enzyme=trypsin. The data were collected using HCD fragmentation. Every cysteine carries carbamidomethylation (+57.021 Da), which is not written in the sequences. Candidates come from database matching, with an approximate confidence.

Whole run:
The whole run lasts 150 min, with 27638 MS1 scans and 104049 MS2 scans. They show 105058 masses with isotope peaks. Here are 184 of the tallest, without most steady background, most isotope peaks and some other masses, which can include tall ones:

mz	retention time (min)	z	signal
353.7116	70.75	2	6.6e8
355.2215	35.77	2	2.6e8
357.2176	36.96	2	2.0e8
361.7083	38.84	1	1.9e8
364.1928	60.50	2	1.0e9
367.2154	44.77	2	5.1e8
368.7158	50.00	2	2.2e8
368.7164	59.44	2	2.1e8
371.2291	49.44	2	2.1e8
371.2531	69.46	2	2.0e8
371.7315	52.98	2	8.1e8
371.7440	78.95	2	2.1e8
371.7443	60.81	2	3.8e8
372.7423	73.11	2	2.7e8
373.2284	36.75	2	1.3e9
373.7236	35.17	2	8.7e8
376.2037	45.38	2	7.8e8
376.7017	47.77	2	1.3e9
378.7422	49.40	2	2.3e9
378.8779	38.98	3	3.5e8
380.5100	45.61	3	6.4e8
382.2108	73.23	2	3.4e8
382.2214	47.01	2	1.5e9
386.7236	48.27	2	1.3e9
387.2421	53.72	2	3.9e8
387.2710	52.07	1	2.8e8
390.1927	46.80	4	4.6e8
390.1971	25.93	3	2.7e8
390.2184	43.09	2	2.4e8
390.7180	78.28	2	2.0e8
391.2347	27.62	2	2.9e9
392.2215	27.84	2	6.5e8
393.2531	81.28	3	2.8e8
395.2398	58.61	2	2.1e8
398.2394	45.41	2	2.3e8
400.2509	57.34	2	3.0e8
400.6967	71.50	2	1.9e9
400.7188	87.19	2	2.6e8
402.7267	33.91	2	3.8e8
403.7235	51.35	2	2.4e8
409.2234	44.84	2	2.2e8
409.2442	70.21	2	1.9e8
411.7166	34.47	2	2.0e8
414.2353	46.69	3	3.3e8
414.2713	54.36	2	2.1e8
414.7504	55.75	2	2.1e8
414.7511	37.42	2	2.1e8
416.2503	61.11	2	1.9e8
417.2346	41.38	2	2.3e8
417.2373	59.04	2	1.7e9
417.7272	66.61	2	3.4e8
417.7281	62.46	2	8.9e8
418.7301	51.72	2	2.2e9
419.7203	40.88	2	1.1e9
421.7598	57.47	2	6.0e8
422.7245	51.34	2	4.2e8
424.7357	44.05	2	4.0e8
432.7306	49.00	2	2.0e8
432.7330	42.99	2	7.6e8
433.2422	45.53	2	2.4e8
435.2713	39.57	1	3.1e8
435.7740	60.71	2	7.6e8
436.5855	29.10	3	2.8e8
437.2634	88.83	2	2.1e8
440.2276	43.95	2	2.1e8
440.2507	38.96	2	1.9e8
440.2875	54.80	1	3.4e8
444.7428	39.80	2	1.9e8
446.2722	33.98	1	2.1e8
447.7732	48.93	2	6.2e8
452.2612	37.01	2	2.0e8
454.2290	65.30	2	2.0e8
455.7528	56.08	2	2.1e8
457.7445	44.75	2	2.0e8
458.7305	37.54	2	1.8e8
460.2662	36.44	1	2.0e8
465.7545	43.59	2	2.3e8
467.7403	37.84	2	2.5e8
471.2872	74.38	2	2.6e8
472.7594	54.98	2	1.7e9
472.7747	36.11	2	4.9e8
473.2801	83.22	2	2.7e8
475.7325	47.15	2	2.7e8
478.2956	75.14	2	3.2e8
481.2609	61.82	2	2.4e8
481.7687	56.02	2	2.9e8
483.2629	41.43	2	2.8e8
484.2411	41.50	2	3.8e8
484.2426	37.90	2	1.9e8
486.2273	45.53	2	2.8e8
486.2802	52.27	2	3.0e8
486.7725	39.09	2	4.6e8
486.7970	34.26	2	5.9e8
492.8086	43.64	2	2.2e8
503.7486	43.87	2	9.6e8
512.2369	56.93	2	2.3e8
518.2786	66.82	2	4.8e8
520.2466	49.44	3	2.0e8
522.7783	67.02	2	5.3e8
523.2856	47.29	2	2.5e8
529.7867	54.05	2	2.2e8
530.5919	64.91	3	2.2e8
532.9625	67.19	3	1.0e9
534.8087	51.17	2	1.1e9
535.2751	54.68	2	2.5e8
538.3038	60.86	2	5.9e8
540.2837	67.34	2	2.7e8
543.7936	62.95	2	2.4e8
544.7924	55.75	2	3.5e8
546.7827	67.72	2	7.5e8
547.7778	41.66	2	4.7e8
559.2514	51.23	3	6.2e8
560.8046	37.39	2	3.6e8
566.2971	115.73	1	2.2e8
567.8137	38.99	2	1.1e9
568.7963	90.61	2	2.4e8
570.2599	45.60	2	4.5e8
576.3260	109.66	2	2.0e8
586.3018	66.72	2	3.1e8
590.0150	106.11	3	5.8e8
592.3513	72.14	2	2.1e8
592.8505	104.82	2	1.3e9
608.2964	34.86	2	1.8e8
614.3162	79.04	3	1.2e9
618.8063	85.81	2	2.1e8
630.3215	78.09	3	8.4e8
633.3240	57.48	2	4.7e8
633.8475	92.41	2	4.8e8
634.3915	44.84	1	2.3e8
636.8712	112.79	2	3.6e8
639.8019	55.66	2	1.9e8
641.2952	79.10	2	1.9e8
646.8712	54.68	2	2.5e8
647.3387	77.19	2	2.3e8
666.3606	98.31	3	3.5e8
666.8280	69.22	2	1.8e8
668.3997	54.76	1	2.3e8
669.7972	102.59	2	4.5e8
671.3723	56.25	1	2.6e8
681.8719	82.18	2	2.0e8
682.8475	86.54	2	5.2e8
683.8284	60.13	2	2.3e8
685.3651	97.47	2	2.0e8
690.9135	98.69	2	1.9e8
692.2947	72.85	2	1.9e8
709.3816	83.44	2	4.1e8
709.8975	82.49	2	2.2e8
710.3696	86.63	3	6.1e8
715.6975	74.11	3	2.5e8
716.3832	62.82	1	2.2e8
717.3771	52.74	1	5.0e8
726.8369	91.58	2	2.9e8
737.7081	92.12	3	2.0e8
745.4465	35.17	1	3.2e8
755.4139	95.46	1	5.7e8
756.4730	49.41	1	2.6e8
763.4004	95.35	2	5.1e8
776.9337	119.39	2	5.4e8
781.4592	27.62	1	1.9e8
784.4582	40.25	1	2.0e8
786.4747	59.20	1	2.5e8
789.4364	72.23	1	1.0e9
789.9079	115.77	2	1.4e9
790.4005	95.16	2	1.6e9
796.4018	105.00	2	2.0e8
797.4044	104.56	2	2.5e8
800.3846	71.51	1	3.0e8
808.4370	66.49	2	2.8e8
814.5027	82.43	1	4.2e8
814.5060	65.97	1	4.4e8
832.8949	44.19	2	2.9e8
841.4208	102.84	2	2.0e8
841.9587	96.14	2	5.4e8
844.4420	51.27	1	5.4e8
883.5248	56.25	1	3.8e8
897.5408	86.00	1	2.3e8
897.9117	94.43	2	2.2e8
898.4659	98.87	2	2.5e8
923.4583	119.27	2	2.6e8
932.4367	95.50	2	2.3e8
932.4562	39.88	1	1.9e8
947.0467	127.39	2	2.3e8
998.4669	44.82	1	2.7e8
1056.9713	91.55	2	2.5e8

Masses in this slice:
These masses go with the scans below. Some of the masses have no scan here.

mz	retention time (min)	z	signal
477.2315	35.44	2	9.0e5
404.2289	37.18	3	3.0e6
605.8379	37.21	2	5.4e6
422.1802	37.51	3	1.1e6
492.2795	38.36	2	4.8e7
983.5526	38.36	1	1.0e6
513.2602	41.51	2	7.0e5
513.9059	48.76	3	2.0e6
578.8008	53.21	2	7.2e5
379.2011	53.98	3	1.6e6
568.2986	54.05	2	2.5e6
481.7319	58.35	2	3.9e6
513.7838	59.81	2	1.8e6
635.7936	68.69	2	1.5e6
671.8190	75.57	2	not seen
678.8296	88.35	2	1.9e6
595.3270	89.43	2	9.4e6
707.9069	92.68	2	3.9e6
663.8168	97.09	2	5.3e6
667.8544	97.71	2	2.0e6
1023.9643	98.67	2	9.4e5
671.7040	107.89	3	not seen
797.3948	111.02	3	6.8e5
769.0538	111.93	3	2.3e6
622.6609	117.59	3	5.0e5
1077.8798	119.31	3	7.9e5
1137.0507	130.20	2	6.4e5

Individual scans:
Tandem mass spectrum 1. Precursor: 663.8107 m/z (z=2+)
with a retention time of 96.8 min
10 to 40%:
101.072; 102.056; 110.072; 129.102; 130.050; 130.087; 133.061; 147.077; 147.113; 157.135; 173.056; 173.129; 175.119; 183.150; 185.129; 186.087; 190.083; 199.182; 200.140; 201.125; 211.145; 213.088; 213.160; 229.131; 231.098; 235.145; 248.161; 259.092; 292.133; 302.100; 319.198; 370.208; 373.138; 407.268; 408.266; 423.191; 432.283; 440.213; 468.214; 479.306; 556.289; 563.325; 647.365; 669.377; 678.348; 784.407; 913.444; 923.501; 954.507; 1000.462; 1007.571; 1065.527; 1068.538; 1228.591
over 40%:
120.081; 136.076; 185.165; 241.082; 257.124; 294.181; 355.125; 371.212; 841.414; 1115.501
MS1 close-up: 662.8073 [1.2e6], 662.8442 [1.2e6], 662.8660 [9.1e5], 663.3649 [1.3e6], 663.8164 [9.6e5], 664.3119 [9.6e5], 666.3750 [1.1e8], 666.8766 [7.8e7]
Marked peaks: 147.113 y1 +K | 248.161 y2 +T | 319.198 y3 +A | 432.283 y4 +L | 563.325 y5 +M | 678.348 y6 +D | 841.414 y7 +Y | 954.507 y8 +I | 1068.538 y9 +N | 259.092 b2 +EE | 373.138 b3 +N | 129.102 y1-H2O | 130.087 y1-NH3 | 241.082 b2-H2O | 355.125 b3-H2O | 468.214 b4-H2O | 102.056 a1 | 231.098 a2 | 136.076 immonium Y
Top hit: EENIYDMLATK
P(correct): 90%

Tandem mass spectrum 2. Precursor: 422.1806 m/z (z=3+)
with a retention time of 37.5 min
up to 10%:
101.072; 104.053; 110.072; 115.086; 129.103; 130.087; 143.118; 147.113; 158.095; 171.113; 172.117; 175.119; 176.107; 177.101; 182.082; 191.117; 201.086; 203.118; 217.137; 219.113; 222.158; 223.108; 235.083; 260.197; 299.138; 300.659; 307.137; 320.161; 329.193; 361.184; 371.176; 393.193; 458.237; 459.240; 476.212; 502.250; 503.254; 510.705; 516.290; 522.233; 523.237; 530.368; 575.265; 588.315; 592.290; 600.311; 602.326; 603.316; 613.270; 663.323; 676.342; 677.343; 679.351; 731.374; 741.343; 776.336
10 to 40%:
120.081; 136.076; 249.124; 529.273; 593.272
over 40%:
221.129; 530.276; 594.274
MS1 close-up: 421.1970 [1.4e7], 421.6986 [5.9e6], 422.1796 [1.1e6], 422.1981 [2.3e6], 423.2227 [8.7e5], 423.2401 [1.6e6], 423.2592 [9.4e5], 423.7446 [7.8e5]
Marked peaks: 175.119 y1 +R | 361.184 y3 +GE | 476.212 y4 +D | 613.270 y5 +H | 307.137 y5(2+) | 776.336 y6 +Y | 510.705 y8(2+) +DE | 158.095 y1-NH3 | 217.137 a2 | 104.053 immonium M | 110.072 immonium H | 136.076 immonium Y
Top hit: MIDEYHDGER
P(correct): 90%

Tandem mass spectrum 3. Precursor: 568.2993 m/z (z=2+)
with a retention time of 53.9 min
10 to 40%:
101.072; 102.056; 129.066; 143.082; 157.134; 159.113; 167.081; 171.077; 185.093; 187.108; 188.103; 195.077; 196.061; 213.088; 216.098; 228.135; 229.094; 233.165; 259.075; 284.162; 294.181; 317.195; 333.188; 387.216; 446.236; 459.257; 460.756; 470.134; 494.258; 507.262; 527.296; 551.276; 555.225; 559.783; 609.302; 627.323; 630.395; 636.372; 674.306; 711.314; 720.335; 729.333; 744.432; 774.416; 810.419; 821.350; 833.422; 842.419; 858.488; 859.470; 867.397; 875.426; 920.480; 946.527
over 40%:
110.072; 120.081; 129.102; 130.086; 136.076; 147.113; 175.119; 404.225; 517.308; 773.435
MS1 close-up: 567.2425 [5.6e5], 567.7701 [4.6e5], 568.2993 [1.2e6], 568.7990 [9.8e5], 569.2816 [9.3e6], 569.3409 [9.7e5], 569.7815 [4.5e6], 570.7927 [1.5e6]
Marked peaks: 147.113 y1 +K | 294.181 y2 +F | 636.372 y5 +TQI | 773.435 y6 +H | 387.216 y6(2+) | 460.756 y7(2+) +F | 216.098 b2 +NT | 729.333 b6 | 842.419 b7 +I | 129.102 y1-H2O | 130.086 y1-NH3 | 711.314 b6-H2O | 188.103 a2 | 559.783 parent-NH3(2+) | 101.072 immonium Q | 110.072 immonium H | 120.081 immonium F
Top hit: NTFHTQIFK
P(correct): 99%

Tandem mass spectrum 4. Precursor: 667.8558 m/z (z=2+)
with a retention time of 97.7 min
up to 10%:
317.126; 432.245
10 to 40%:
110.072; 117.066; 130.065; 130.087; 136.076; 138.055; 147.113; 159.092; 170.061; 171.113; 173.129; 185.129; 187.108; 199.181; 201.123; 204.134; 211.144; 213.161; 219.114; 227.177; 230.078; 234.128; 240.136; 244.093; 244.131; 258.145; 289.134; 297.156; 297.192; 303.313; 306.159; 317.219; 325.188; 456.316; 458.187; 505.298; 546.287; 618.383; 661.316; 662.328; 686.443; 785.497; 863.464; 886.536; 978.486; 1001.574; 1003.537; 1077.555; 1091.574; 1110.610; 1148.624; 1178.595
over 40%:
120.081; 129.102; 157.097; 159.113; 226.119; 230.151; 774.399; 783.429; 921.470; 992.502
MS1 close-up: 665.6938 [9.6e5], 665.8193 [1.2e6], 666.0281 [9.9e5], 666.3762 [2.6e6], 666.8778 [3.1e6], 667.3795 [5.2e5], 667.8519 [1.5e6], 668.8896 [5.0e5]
Marked peaks: 147.113 y1 +K | 204.134 y2 +G | 317.219 y3 +L | 432.245 y4 +D | 546.287 y5 +N | 661.316 y6 +D | 774.399 y7 +L | 921.470 y8 +F | 992.502 y9 +A | 1091.574 y10 +V | 1178.595 y11 +S | 157.097 b2 +GV | 244.131 b3 +S | 130.087 y1-NH3 | 187.108 y2-NH3 | 226.119 b3-H2O | 325.188 b4-H2O | 129.102 a2 | 171.113 internal-VA | 219.114 internal-AF | 230.078 internal-DN | 240.136 internal-SVA-H2O | 258.145 internal-SVA | 458.187 internal-LDND | 120.081 immonium F
Top hit: GVSVAFLDNDLGK
P(correct): 99%

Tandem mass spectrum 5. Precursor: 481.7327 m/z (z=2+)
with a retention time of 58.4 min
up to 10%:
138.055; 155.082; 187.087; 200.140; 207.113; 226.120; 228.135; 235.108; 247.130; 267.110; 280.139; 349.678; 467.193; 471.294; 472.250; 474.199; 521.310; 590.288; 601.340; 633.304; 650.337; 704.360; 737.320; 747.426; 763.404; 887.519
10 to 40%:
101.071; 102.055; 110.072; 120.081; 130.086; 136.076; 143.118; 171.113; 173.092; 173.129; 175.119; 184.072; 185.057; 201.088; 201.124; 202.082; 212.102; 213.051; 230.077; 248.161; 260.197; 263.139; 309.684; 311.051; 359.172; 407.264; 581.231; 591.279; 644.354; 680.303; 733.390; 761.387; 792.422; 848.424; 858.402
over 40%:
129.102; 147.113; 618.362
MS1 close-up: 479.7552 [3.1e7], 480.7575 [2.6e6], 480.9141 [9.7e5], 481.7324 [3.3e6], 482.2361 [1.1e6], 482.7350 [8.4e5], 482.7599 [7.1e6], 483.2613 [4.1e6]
Marked peaks: 147.113 y1 +K | 260.197 y2 +L | 407.264 y3 +F | 521.310 y4 +N | 618.362 y5 +P | 309.684 y5(2+) | 733.390 y6 +D | 848.424 y7 +D | 230.077 b2 +ND | 129.102 y1-H2O | 130.086 y1-NH3 | 601.340 y5-NH3 | 213.051 b2-NH3 | 202.082 a2 | 359.172 internal-PNF | 474.199 internal-DPNF | 120.081 immonium F
Top hit: NDDPNFLK
P(correct): 99%

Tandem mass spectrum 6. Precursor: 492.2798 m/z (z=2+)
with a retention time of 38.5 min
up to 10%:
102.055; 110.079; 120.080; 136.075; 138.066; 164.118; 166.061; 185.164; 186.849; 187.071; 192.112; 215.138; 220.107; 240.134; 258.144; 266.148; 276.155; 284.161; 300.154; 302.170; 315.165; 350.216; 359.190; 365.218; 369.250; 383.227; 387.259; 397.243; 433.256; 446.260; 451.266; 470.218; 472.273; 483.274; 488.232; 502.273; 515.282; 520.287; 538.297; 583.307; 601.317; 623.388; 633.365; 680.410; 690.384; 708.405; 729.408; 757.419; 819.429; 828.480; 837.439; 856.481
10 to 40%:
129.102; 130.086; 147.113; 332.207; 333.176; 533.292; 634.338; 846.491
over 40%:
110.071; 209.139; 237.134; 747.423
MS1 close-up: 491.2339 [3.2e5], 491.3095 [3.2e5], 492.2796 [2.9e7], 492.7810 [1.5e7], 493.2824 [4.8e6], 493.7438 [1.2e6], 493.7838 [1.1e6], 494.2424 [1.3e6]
Marked peaks: 147.113 y1 +K | 276.155 y2 +E | 333.176 y3 +G | 446.260 y4 +I | 533.292 y5 +S | 634.338 y6 +T | 747.423 y7 +L | 846.491 y8 +V | 237.134 b2 +HV | 350.216 b3 +L | 451.266 b4 +T | 538.297 b5 +S | 708.405 b7 +IG | 837.439 b8 +E | 129.102 y1-H2O | 130.086 y1-NH3 | 258.144 y2-H2O | 315.165 y3-H2O | 515.282 y5-H2O | 729.408 y7-H2O | 828.480 y8-H2O | 332.207 b3-H2O | 433.256 b4-H2O | 520.287 b5-H2O | 633.365 b6-H2O | 819.429 b8-H2O | 209.139 a2 | 680.410 a7 | 483.274 parent-H2O(2+) | 187.071 internal-GE | 215.138 internal-LT | 284.161 internal-LTS-H2O | 300.154 internal-IGE | 302.170 internal-LTS | 359.190 internal-TSIG | 102.055 immonium E | 110.071 immonium H
Top hit: HVLTSIGEK
P(correct): 99%

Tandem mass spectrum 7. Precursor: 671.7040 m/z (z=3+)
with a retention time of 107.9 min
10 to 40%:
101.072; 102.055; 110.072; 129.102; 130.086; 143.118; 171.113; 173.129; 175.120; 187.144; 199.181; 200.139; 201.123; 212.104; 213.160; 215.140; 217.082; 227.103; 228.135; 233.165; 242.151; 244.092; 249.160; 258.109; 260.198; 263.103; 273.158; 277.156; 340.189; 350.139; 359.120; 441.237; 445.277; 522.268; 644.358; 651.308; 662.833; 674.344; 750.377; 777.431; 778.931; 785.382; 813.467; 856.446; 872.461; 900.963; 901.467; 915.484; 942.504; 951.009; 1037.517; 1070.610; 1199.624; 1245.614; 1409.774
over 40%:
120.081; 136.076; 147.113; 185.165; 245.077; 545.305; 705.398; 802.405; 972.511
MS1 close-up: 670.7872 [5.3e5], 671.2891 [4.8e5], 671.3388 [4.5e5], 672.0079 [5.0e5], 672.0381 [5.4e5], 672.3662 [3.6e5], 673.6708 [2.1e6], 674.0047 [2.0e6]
Marked peaks: 147.113 y1 +K | 260.198 y2 +I | 187.144 y3(2+) +I | 813.467 y7 | 942.504 y8 +E | 1070.610 y9 +K | 1409.774 y12 +PEL | 705.398 y12(2+) | 778.931 y13(2+) +F | 900.963 y15(2+) +DE | 213.160 b2 +IV | 129.102 y1-H2O | 130.086 y1-NH3 | 185.165 a2 | 340.189 internal-PEL | 102.055 immonium E | 120.081 immonium F | 901.467 y15(2+) iso1
Top hit: IVDEFPELKEPVEDIIK
P(correct): 90%
Probable co-eluting peptide: DENLTLENLGIQEPSSVR (3+), giving 175.120 y1 | 245.077 b2 | 359.120 b3 | 545.305 y5 | 674.344 y6 | 802.405 y7 | 915.484 y8 | 972.511 y9

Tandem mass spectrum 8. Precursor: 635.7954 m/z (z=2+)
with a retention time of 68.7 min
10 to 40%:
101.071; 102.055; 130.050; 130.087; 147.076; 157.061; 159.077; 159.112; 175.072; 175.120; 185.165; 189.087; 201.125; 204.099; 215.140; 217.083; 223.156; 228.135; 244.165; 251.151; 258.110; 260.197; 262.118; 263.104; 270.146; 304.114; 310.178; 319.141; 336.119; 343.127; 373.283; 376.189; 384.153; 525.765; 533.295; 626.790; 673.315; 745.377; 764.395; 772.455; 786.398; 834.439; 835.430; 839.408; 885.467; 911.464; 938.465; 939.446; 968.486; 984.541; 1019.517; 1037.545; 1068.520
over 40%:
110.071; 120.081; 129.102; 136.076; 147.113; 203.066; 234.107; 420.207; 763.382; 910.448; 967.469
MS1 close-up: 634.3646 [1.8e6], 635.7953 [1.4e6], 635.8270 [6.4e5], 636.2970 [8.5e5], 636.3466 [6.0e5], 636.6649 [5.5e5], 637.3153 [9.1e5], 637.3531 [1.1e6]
Marked peaks: 147.113 y1 +K | 420.207 y4 +TGD | 533.295 y5 +L | 763.382 y7 +ET | 910.448 y8 +F | 967.469 y9 +G | 1068.520 y10 +T | 203.066 b2 +SD | 304.114 b3 +T | 129.102 y1-H2O | 130.087 y1-NH3 | 745.377 y7-H2O | 525.765 y10-H2O(2+) | 343.127 b4-H2O | 175.072 a2 | 626.790 parent-H2O(2+) | 102.055 immonium E | 120.081 immonium F
Top hit: SDTGFETLTGDK
P(correct): 99%

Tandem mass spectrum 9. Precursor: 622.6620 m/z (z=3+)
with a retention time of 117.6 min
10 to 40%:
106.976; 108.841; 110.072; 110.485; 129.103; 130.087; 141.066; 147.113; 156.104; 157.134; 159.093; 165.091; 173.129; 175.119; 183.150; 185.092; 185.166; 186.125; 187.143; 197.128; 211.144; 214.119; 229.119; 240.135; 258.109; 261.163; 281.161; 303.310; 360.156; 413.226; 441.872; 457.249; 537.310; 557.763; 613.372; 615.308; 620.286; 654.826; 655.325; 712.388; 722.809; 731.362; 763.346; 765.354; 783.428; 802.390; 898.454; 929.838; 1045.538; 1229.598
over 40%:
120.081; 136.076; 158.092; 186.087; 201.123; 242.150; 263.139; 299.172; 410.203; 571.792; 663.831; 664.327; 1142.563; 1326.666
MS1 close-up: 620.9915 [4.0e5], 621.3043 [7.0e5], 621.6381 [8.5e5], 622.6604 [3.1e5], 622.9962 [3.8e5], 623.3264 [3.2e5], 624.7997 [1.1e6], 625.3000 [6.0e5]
Marked peaks: 175.119 y1 +R | 413.226 y3 +TH | 712.388 y5 +WL | 783.428 y6 +A | 898.454 y7 +D | 571.792 y9(2+) +PF | 1229.598 y10 +S | 615.308 y10(2+) | 1326.666 y11 +P | 663.831 y11(2+) | 186.087 b2 +NA | 299.172 b3 +I | 654.826 y11-H2O(2+) | 655.325 y11-NH3(2+) | 281.161 b3-H2O | 410.203 b5-NH3 | 158.092 a2 | 183.150 internal-IP-CO | 185.092 internal-PS | 211.144 internal-IP | 242.150 internal-AIG | 360.156 internal-PFD | 110.072 immonium H | 120.081 immonium F | 159.093 immonium W | 664.327 y11(2+) iso1
Top hit: NAIGAIPSPFDAWLTHR
P(correct): 99%

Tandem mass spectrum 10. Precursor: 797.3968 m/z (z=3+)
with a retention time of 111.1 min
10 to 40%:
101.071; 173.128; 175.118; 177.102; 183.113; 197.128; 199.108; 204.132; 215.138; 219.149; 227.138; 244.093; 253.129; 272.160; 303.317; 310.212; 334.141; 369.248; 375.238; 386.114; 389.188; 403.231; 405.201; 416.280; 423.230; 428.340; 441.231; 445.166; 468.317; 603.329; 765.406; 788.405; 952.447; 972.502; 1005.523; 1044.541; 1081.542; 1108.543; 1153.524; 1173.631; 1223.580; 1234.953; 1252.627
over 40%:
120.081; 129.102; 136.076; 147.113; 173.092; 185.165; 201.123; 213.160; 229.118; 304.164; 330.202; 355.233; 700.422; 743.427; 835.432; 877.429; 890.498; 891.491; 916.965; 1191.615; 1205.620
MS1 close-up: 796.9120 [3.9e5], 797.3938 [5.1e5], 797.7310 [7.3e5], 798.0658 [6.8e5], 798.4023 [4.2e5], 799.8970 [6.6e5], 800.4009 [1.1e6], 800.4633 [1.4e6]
Marked peaks: 147.113 y1 +K | 423.230 y3 +FE | 877.429 y7 | 1005.523 y8 +K | 1205.620 y10 +SI | 603.329 y10(2+) | 835.432 y14(2+) | 916.965 y15(2+) +Y | 1081.542 y18(2+) +SNQ | 229.118 b2 +LD | 129.102 y1-H2O | 972.502 y16-NH3(2+) | 201.123 a2 | 445.166 internal-DSNQ | 101.071 immonium Q | 120.081 immonium F | 136.076 immonium Y
Top hit: LDSNQYSTYLSIKPDELFEK
P(correct): 90%

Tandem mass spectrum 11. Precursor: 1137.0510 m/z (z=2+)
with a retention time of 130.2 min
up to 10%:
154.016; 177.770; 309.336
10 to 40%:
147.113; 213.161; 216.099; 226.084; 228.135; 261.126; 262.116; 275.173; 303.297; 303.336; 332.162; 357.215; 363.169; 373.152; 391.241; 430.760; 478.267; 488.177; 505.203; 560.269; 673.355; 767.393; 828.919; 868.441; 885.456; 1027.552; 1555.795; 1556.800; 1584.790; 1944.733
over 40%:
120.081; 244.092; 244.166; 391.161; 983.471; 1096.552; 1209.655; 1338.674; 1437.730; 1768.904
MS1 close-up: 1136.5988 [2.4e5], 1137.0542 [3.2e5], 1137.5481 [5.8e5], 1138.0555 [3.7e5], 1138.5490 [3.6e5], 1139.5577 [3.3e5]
Marked peaks: 147.113 y1 +K | 244.166 y2 +P | 391.241 y3 +F | 478.267 y4 +S | 767.393 y7 +STT | 868.441 y8 +T | 983.471 y9 +D | 1096.552 y10 +L | 1209.655 y11 +I | 1338.674 y12 +E | 1437.730 y13 +V | 1584.790 y14 +F | 1768.904 y16 +PS | 244.092 b2 +NE | 391.161 b3 +F | 505.203 b4 +N | 226.084 b2-H2O | 373.152 b3-H2O | 488.177 b4-NH3 | 216.099 a2 | 363.169 a3 | 262.116 internal-FN | 332.162 internal-PSF | 560.269 internal-PSFVE | 673.355 internal-PSFVEI | 120.081 immonium F
Top hit: NEFNPSFVEILDTSTTSFPK
P(correct): 99%

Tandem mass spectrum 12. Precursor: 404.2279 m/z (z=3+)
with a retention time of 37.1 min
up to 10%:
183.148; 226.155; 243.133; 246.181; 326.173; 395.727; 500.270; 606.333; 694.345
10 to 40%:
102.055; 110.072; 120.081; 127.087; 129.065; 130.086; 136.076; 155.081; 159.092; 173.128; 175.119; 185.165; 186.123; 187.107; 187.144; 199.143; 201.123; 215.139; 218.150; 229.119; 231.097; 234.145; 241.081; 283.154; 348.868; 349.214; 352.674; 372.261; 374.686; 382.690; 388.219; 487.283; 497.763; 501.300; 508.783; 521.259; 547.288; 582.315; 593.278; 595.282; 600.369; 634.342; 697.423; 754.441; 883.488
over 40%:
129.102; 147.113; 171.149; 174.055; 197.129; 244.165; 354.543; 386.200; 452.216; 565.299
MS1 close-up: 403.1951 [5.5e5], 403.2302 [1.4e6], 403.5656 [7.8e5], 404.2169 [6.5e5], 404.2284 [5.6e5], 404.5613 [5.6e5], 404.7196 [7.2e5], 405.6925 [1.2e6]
Marked peaks: 147.113 y1 +K | 244.165 y2 +P | 372.261 y3 +K | 487.283 y4 +D | 600.369 y5 +I | 697.423 y6 +P | 349.214 y6(2+) | 754.441 y7 +G | 883.488 y8 +E | 199.143 b2 +VV | 129.102 y1-H2O | 130.086 y1-NH3 | 226.155 y2-H2O | 497.763 y9-H2O(2+) | 171.149 a2 | 326.173 internal-PID | 102.055 immonium E
Top hit: VVEEGPIDKPK
P(correct): 99%

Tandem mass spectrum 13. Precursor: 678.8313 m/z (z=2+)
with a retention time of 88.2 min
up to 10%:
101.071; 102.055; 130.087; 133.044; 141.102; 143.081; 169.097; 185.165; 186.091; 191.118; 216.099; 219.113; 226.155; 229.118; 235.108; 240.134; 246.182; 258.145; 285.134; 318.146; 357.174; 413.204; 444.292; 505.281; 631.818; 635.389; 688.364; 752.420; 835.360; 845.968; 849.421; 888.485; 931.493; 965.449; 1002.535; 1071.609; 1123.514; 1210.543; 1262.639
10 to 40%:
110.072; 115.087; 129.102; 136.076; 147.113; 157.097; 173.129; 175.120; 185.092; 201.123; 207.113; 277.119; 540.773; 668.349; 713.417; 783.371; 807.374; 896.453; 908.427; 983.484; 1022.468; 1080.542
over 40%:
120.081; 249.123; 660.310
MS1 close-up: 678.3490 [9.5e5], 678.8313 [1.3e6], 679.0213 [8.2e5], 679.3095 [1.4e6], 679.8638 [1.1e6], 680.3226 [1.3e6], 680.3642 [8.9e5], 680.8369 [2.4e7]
Marked peaks: 147.113 y1 +K | 246.182 y2 +V | 505.281 y4 +CV | 668.349 y5 +Y | 783.371 y6 +D | 896.453 y7 +L | 983.484 y8 +S | 1080.542 y9 +P | 540.773 y9(2+) | 277.119 b2 +FE | 1210.543 b10 | 129.102 y1-H2O | 130.087 y1-NH3 | 249.123 a2 | 157.097 internal-PS-CO | 173.129 internal-SL-CO | 185.092 internal-PS | 201.123 internal-SL | 229.118 internal-LD | 413.204 internal-PSLD | 102.055 immonium E | 120.081 immonium F | 133.044 immonium C(cam) | 136.076 immonium Y
Top hit: FEPSLDYCVVK
P(correct): 99%

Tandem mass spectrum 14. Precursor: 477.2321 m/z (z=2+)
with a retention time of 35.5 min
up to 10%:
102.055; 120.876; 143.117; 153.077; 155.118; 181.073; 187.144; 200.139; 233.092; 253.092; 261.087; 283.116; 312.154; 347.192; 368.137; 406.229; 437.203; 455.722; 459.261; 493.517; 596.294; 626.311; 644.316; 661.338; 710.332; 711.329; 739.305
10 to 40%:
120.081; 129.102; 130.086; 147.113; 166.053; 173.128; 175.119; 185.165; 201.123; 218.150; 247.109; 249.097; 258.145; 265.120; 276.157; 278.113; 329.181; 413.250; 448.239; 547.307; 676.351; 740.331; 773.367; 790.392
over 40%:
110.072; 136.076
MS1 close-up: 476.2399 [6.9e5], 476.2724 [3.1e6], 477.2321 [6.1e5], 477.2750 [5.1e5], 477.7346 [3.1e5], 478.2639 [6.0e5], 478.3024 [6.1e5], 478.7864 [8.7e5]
Marked peaks: 147.113 y1 +K | 218.150 y2 +A | 347.192 y3 +E | 547.307 y5 +SI | 676.351 y6 +E | 790.392 y7 +N | 278.113 b2 +YN | 129.102 y1-H2O | 130.086 y1-NH3 | 200.139 y2-H2O | 201.123 y2-NH3 | 329.181 y3-H2O | 773.367 y7-NH3 | 261.087 b2-NH3 | 102.055 immonium E | 136.076 immonium Y
Top hit: YNESIEAK
P(correct): 95%

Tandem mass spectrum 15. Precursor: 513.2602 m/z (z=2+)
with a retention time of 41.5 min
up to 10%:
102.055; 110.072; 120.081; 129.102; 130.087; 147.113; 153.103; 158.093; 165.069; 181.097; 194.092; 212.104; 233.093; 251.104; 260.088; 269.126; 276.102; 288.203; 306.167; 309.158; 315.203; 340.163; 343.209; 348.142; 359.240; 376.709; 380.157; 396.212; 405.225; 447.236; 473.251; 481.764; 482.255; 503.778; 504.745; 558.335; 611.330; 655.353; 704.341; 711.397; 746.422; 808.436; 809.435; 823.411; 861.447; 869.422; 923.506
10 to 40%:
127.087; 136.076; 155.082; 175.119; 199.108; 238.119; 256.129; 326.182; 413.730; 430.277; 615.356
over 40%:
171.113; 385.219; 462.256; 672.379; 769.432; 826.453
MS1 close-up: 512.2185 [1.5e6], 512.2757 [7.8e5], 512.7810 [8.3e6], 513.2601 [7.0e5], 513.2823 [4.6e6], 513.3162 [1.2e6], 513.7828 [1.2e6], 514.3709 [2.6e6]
Marked peaks: 175.119 y1 +R | 869.422 y7 | 704.341 b6 | 158.093 y1-NH3 | 473.251 y4-NH3 | 269.126 b2-NH3 | 504.745 parent-NH3(2+) | 102.055 immonium E | 120.081 immonium F | 136.076 immonium Y
Top hit: RESYPAFR
P(correct): 40%

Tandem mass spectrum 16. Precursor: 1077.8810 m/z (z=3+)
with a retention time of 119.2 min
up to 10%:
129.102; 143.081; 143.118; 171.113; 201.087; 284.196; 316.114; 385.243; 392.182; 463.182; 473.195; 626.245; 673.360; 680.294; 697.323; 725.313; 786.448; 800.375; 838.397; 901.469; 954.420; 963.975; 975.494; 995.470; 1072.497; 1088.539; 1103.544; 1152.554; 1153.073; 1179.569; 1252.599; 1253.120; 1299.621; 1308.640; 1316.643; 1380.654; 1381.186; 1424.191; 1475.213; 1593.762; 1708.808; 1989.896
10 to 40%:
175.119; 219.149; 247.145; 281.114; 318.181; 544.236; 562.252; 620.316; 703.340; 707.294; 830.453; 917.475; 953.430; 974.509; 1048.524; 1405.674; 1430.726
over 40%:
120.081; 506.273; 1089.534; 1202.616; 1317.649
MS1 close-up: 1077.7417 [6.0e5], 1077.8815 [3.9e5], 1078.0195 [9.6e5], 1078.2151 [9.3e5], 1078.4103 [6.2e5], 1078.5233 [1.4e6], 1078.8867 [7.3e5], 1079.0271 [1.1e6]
Marked peaks: 175.119 y1 +R | 673.360 y5 | 786.448 y6 +I | 901.469 y7 +D | 1048.524 y8 +F | 1179.569 y9 +M | 1308.640 y10 +E | 1405.674 y11 +P | 703.340 y11(2+) | 1989.896 y17 | 995.470 y17(2+) | 1152.554 y20(2+) +VSK | 1252.599 y22(2+) +SL | 1316.643 y23(2+) +Q | 1380.654 y25(2+) +GA | 1424.191 y26(2+) +S | 171.113 b2 +GL | 284.196 b3 +L | 385.243 b4 +T | 143.118 a2 | 120.081 immonium F
Top hit: GLLTSGAQSLVSKPVSEGDPEMFDILQQER
P(correct): 99%

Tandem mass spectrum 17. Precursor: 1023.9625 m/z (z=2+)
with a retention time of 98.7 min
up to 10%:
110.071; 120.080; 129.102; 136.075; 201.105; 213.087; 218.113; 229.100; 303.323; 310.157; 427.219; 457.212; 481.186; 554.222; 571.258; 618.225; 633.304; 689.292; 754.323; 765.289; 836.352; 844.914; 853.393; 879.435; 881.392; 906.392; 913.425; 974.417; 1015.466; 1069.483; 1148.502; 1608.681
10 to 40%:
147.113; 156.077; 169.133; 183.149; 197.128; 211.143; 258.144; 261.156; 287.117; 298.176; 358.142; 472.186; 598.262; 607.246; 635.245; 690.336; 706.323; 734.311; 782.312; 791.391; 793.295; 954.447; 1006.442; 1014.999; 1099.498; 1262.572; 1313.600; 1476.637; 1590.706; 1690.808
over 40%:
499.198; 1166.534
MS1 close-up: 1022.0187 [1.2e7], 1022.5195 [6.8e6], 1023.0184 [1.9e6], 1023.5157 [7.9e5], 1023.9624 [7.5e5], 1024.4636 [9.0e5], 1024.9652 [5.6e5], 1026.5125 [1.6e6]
Marked peaks: 147.113 y1 +K | 261.156 y2 +N | 690.336 y7 | 791.391 y8 +T | 954.447 y9 +Y | 1069.483 y10 +D | 1166.534 y11 +P | 1313.600 y12 +F | 1590.706 y14 +NY | 974.417 y17(2+) +PME | 197.128 b2 +VP | 457.212 b4 +ME | 571.258 b5 +N | 734.311 b6 +Y | 881.392 b7 +F | 129.102 y1-H2O | 1148.502 y11-H2O | 310.157 b3-H2O | 554.222 b5-NH3 | 169.133 a2 | 706.323 a6 | 853.393 a7 | 358.142 internal-PME | 472.186 internal-PMEN | 635.245 internal-PMENY | 120.080 immonium F | 136.075 immonium Y
Top hit: VPMENYFPDYTGGSDINK
P(correct): 99%

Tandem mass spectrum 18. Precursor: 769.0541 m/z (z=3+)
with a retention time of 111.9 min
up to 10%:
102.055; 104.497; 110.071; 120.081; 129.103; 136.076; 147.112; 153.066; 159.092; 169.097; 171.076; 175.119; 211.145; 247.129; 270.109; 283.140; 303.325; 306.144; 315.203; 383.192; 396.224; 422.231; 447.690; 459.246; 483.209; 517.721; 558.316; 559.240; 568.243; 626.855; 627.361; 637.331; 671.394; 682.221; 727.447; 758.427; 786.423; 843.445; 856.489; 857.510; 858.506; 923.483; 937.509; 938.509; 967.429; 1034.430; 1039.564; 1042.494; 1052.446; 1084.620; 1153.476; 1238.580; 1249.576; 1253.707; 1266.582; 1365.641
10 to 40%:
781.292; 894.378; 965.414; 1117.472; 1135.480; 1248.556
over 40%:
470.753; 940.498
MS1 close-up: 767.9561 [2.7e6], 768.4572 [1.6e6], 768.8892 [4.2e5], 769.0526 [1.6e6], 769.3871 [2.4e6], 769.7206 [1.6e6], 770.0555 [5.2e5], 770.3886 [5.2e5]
Marked peaks: 175.119 y1 +R | 459.246 y3 +HF | 558.316 y4 +V | 671.394 y5 +L | 786.423 y6 +D | 843.445 y7 +G | 422.231 y7(2+) | 940.498 y8 +P | 470.753 y8(2+) | 1039.564 y9 +V | 1253.707 y11 +TL | 627.361 y11(2+) | 682.221 b6 | 781.292 b7 +V | 894.378 b8 +L | 447.690 b8(2+) | 965.414 b9 +A | 483.209 b9(2+) | 1052.446 b10 +S | 1153.476 b11 +T | 1266.582 b12 +L | 1365.641 b13 +V | 923.483 y8-NH3 | 1034.430 b10-H2O | 517.721 b10-H2O(2+) | 1135.480 b11-H2O | 568.243 b11-H2O(2+) | 1248.556 b12-H2O | 1238.580 a12 | 270.109 internal-PGD | 383.192 internal-PGDL | 102.055 immonium E | 110.071 immonium H | 120.081 immonium F
Top hit: CGQ[-17.0265]ESHVLASTLVPGDLVHFR
P(correct): 70%

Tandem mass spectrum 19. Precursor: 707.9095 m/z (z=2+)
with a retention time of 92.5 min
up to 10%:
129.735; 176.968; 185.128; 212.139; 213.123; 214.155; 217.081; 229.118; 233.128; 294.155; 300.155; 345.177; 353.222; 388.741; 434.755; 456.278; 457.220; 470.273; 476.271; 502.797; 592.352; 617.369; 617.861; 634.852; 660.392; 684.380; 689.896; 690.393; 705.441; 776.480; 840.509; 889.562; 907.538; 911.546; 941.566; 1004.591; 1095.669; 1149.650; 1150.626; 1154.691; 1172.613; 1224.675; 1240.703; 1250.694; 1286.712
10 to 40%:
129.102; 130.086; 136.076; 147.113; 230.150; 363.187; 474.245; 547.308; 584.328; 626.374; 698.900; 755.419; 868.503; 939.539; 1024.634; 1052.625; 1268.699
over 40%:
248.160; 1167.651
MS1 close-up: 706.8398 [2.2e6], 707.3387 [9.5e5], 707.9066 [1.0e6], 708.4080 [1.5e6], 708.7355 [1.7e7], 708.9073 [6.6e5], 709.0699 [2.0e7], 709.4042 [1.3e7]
Marked peaks: 147.113 y1 +K | 248.160 y2 +T | 363.187 y3 +D | 476.271 y4 +L | 547.308 y5 +A | 660.392 y6 +I | 941.566 y9 +PLA | 1154.691 y11 +GR | 626.374 y12(2+) +P | 474.245 b4 | 684.380 b6 +PL | 755.419 b7 +A | 868.503 b8 +I | 434.755 b8(2+) | 939.539 b9 +A | 470.273 b9(2+) | 1052.625 b10 +L | 1167.651 b11 +D | 584.328 b11(2+) | 1268.699 b12 +T | 634.852 b12(2+) | 129.102 y1-H2O | 130.086 y1-NH3 | 230.150 y2-H2O | 345.177 y3-H2O | 617.369 y12-H2O(2+) | 617.861 y12-NH3(2+) | 457.220 b4-NH3 | 1149.650 b11-H2O | 1150.626 b11-NH3 | 1250.694 b12-H2O | 233.128 a2 | 840.509 a8 | 911.546 a9 | 1024.634 a10 | 1240.703 a12 | 698.900 parent-H2O(2+) | 185.128 internal-LA | 217.081 internal-DT | 229.118 internal-LD | 300.155 internal-ALD | 592.352 internal-PGRPLA | 136.076 immonium Y
Top hit: YPGRPLAIALDTK
P(correct): 99%

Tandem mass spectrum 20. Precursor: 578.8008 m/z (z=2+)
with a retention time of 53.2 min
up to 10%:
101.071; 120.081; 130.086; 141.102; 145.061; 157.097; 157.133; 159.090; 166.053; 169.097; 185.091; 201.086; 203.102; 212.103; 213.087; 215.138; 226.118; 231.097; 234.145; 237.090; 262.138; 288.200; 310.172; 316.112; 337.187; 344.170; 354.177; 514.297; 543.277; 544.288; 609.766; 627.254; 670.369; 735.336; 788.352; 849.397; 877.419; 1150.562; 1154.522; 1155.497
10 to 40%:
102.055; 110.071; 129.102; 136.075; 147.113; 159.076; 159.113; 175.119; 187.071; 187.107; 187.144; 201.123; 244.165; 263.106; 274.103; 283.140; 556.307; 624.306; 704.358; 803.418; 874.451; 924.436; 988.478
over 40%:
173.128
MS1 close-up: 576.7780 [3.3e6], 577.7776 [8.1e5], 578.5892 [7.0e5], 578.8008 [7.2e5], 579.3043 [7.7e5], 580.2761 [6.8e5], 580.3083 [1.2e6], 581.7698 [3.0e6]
Marked peaks: 175.119 y1 +R | 288.200 y2 +L | 704.358 y6 | 803.418 y7 +V | 874.451 y8 +A | 543.277 y10(2+) +PN | 169.097 b2 +AP | 283.140 b3 +N | 354.177 b4 +A | 344.170 y6-NH3(2+) | 141.102 a2 | 102.055 immonium E
Top hit: APNAVSEAELR
P(correct): 99%

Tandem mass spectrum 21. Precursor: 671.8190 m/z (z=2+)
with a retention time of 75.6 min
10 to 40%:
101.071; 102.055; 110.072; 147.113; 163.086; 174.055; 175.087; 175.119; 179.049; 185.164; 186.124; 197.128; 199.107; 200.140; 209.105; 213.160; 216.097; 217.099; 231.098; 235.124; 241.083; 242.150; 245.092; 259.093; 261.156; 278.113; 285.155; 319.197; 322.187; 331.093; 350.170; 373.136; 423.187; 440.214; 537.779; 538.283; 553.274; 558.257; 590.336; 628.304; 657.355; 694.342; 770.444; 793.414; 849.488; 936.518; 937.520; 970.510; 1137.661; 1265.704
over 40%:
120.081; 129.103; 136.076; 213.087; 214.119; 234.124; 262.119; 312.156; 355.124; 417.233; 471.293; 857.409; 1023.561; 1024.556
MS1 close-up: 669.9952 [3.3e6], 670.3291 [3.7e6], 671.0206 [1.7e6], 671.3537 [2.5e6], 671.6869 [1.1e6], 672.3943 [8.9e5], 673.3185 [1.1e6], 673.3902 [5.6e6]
Relative to scan 1, the neutral mass is about 16.02 Da heavier. Shared peaks include that scan's b2, b3, y1 and y3.
Marked peaks: 147.113 y1 +K | 319.197 y3 +AT | 694.342 y6 +DM[+15.9949]L | 857.409 y7 +Y | 259.093 b2 +EE | 373.136 b3 +N | 129.103 y1-H2O | 793.414 y7-CH4SO | 241.083 b2-H2O | 355.124 b3-H2O | 102.055 a1 | 231.098 a2 | 136.076 immonium Y
Top hit: EENIYDM[+15.9949]LATK
P(correct): 90%

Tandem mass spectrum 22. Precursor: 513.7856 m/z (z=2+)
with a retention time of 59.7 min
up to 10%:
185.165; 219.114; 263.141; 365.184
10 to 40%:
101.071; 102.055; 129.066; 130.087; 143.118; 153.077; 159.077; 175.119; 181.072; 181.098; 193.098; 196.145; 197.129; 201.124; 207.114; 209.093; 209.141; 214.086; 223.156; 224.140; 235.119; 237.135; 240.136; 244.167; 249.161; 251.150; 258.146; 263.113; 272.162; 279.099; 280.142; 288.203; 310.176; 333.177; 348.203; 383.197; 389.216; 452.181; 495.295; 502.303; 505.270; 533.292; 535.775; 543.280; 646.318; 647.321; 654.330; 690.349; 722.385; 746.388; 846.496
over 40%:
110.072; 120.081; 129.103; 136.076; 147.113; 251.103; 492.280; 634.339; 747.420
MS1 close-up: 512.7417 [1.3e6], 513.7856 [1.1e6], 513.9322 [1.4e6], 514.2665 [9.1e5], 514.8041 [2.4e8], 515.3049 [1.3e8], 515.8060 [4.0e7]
Against scan 6, the neutral mass is about 43.01 Da heavier. Recurring here: that scan's y1, y3, y5, y6, y7 and y8. Moved by the same mass: that scan's b2 to 280.142.
Marked peaks: 147.113 y1 +K | 333.177 y3 +GE | 533.292 y5 +SI | 634.339 y6 +T | 747.420 y7 +L | 846.496 y8 +V | 181.072 b1 +[+43.0058]-H | 280.142 b2 +V | 129.103 y1-H2O | 130.087 y1-NH3 | 258.146 y2-H2O | 153.077 a1 | 505.270 parent-NH3(2+) | 102.055 immonium E | 110.072 immonium H
Top hit: [+43.0058]-HVLTSIGEK
P(correct): 90%

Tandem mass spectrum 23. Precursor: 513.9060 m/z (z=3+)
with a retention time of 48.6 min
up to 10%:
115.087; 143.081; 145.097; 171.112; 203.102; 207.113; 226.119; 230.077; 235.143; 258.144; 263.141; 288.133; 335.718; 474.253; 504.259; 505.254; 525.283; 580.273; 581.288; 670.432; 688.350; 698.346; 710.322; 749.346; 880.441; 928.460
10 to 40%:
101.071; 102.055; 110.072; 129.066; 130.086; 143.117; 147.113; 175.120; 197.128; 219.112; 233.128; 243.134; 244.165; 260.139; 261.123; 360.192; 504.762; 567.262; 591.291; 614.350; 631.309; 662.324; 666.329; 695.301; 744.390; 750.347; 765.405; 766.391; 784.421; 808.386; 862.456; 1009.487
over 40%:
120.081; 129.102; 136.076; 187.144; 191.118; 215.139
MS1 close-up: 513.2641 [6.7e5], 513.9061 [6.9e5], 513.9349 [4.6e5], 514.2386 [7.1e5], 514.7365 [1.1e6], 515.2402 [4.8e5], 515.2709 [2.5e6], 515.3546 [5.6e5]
Marked peaks: 147.113 y1 +K | 474.253 y4 +PET | 698.346 y6 +SH | 504.762 y9(2+) +PNV | 288.133 b2 +TW | 129.102 y1-H2O | 130.086 y1-NH3 | 260.139 a2 | 102.055 immonium E | 110.072 immonium H
Top hit: TWEDPNVSHPETK
P(correct): 75%

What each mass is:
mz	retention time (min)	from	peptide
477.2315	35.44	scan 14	YNESIEAK
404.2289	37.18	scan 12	VVEEGPIDKPK
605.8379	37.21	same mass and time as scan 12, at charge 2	VVEEGPIDKPK
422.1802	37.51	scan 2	MIDEYHDGER
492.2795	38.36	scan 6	HVLTSIGEK
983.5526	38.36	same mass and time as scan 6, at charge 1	HVLTSIGEK
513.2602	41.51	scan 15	RESYPAFR (only a guess)
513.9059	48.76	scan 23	TWEDPNVSHPETK (uncertain)
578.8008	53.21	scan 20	APNAVSEAELR
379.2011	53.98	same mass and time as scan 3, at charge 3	NTFHTQIFK
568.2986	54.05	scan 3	NTFHTQIFK
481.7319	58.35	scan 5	NDDPNFLK
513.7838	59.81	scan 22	[+43.0058]-HVLTSIGEK
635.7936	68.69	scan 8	SDTGFETLTGDK
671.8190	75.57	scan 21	EENIYDM[+15.9949]LATK
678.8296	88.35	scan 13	FEPSLDYCVVK
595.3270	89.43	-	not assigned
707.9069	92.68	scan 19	YPGRPLAIALDTK
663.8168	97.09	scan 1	EENIYDMLATK
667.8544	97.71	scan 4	GVSVAFLDNDLGK
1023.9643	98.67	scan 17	VPMENYFPDYTGGSDINK
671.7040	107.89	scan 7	IVDEFPELKEPVEDIIK
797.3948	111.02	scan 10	LDSNQYSTYLSIKPDELFEK
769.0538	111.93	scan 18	CGQ[-17.0265]ESHVLASTLVPGDLVHFR (uncertain)
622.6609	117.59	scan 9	NAIGAIPSPFDAWLTHR
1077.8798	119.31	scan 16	GLLTSGAQSLVSKPVSEGDPEMFDILQQER
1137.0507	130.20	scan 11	NEFNPSFVEILDTSTTSFPK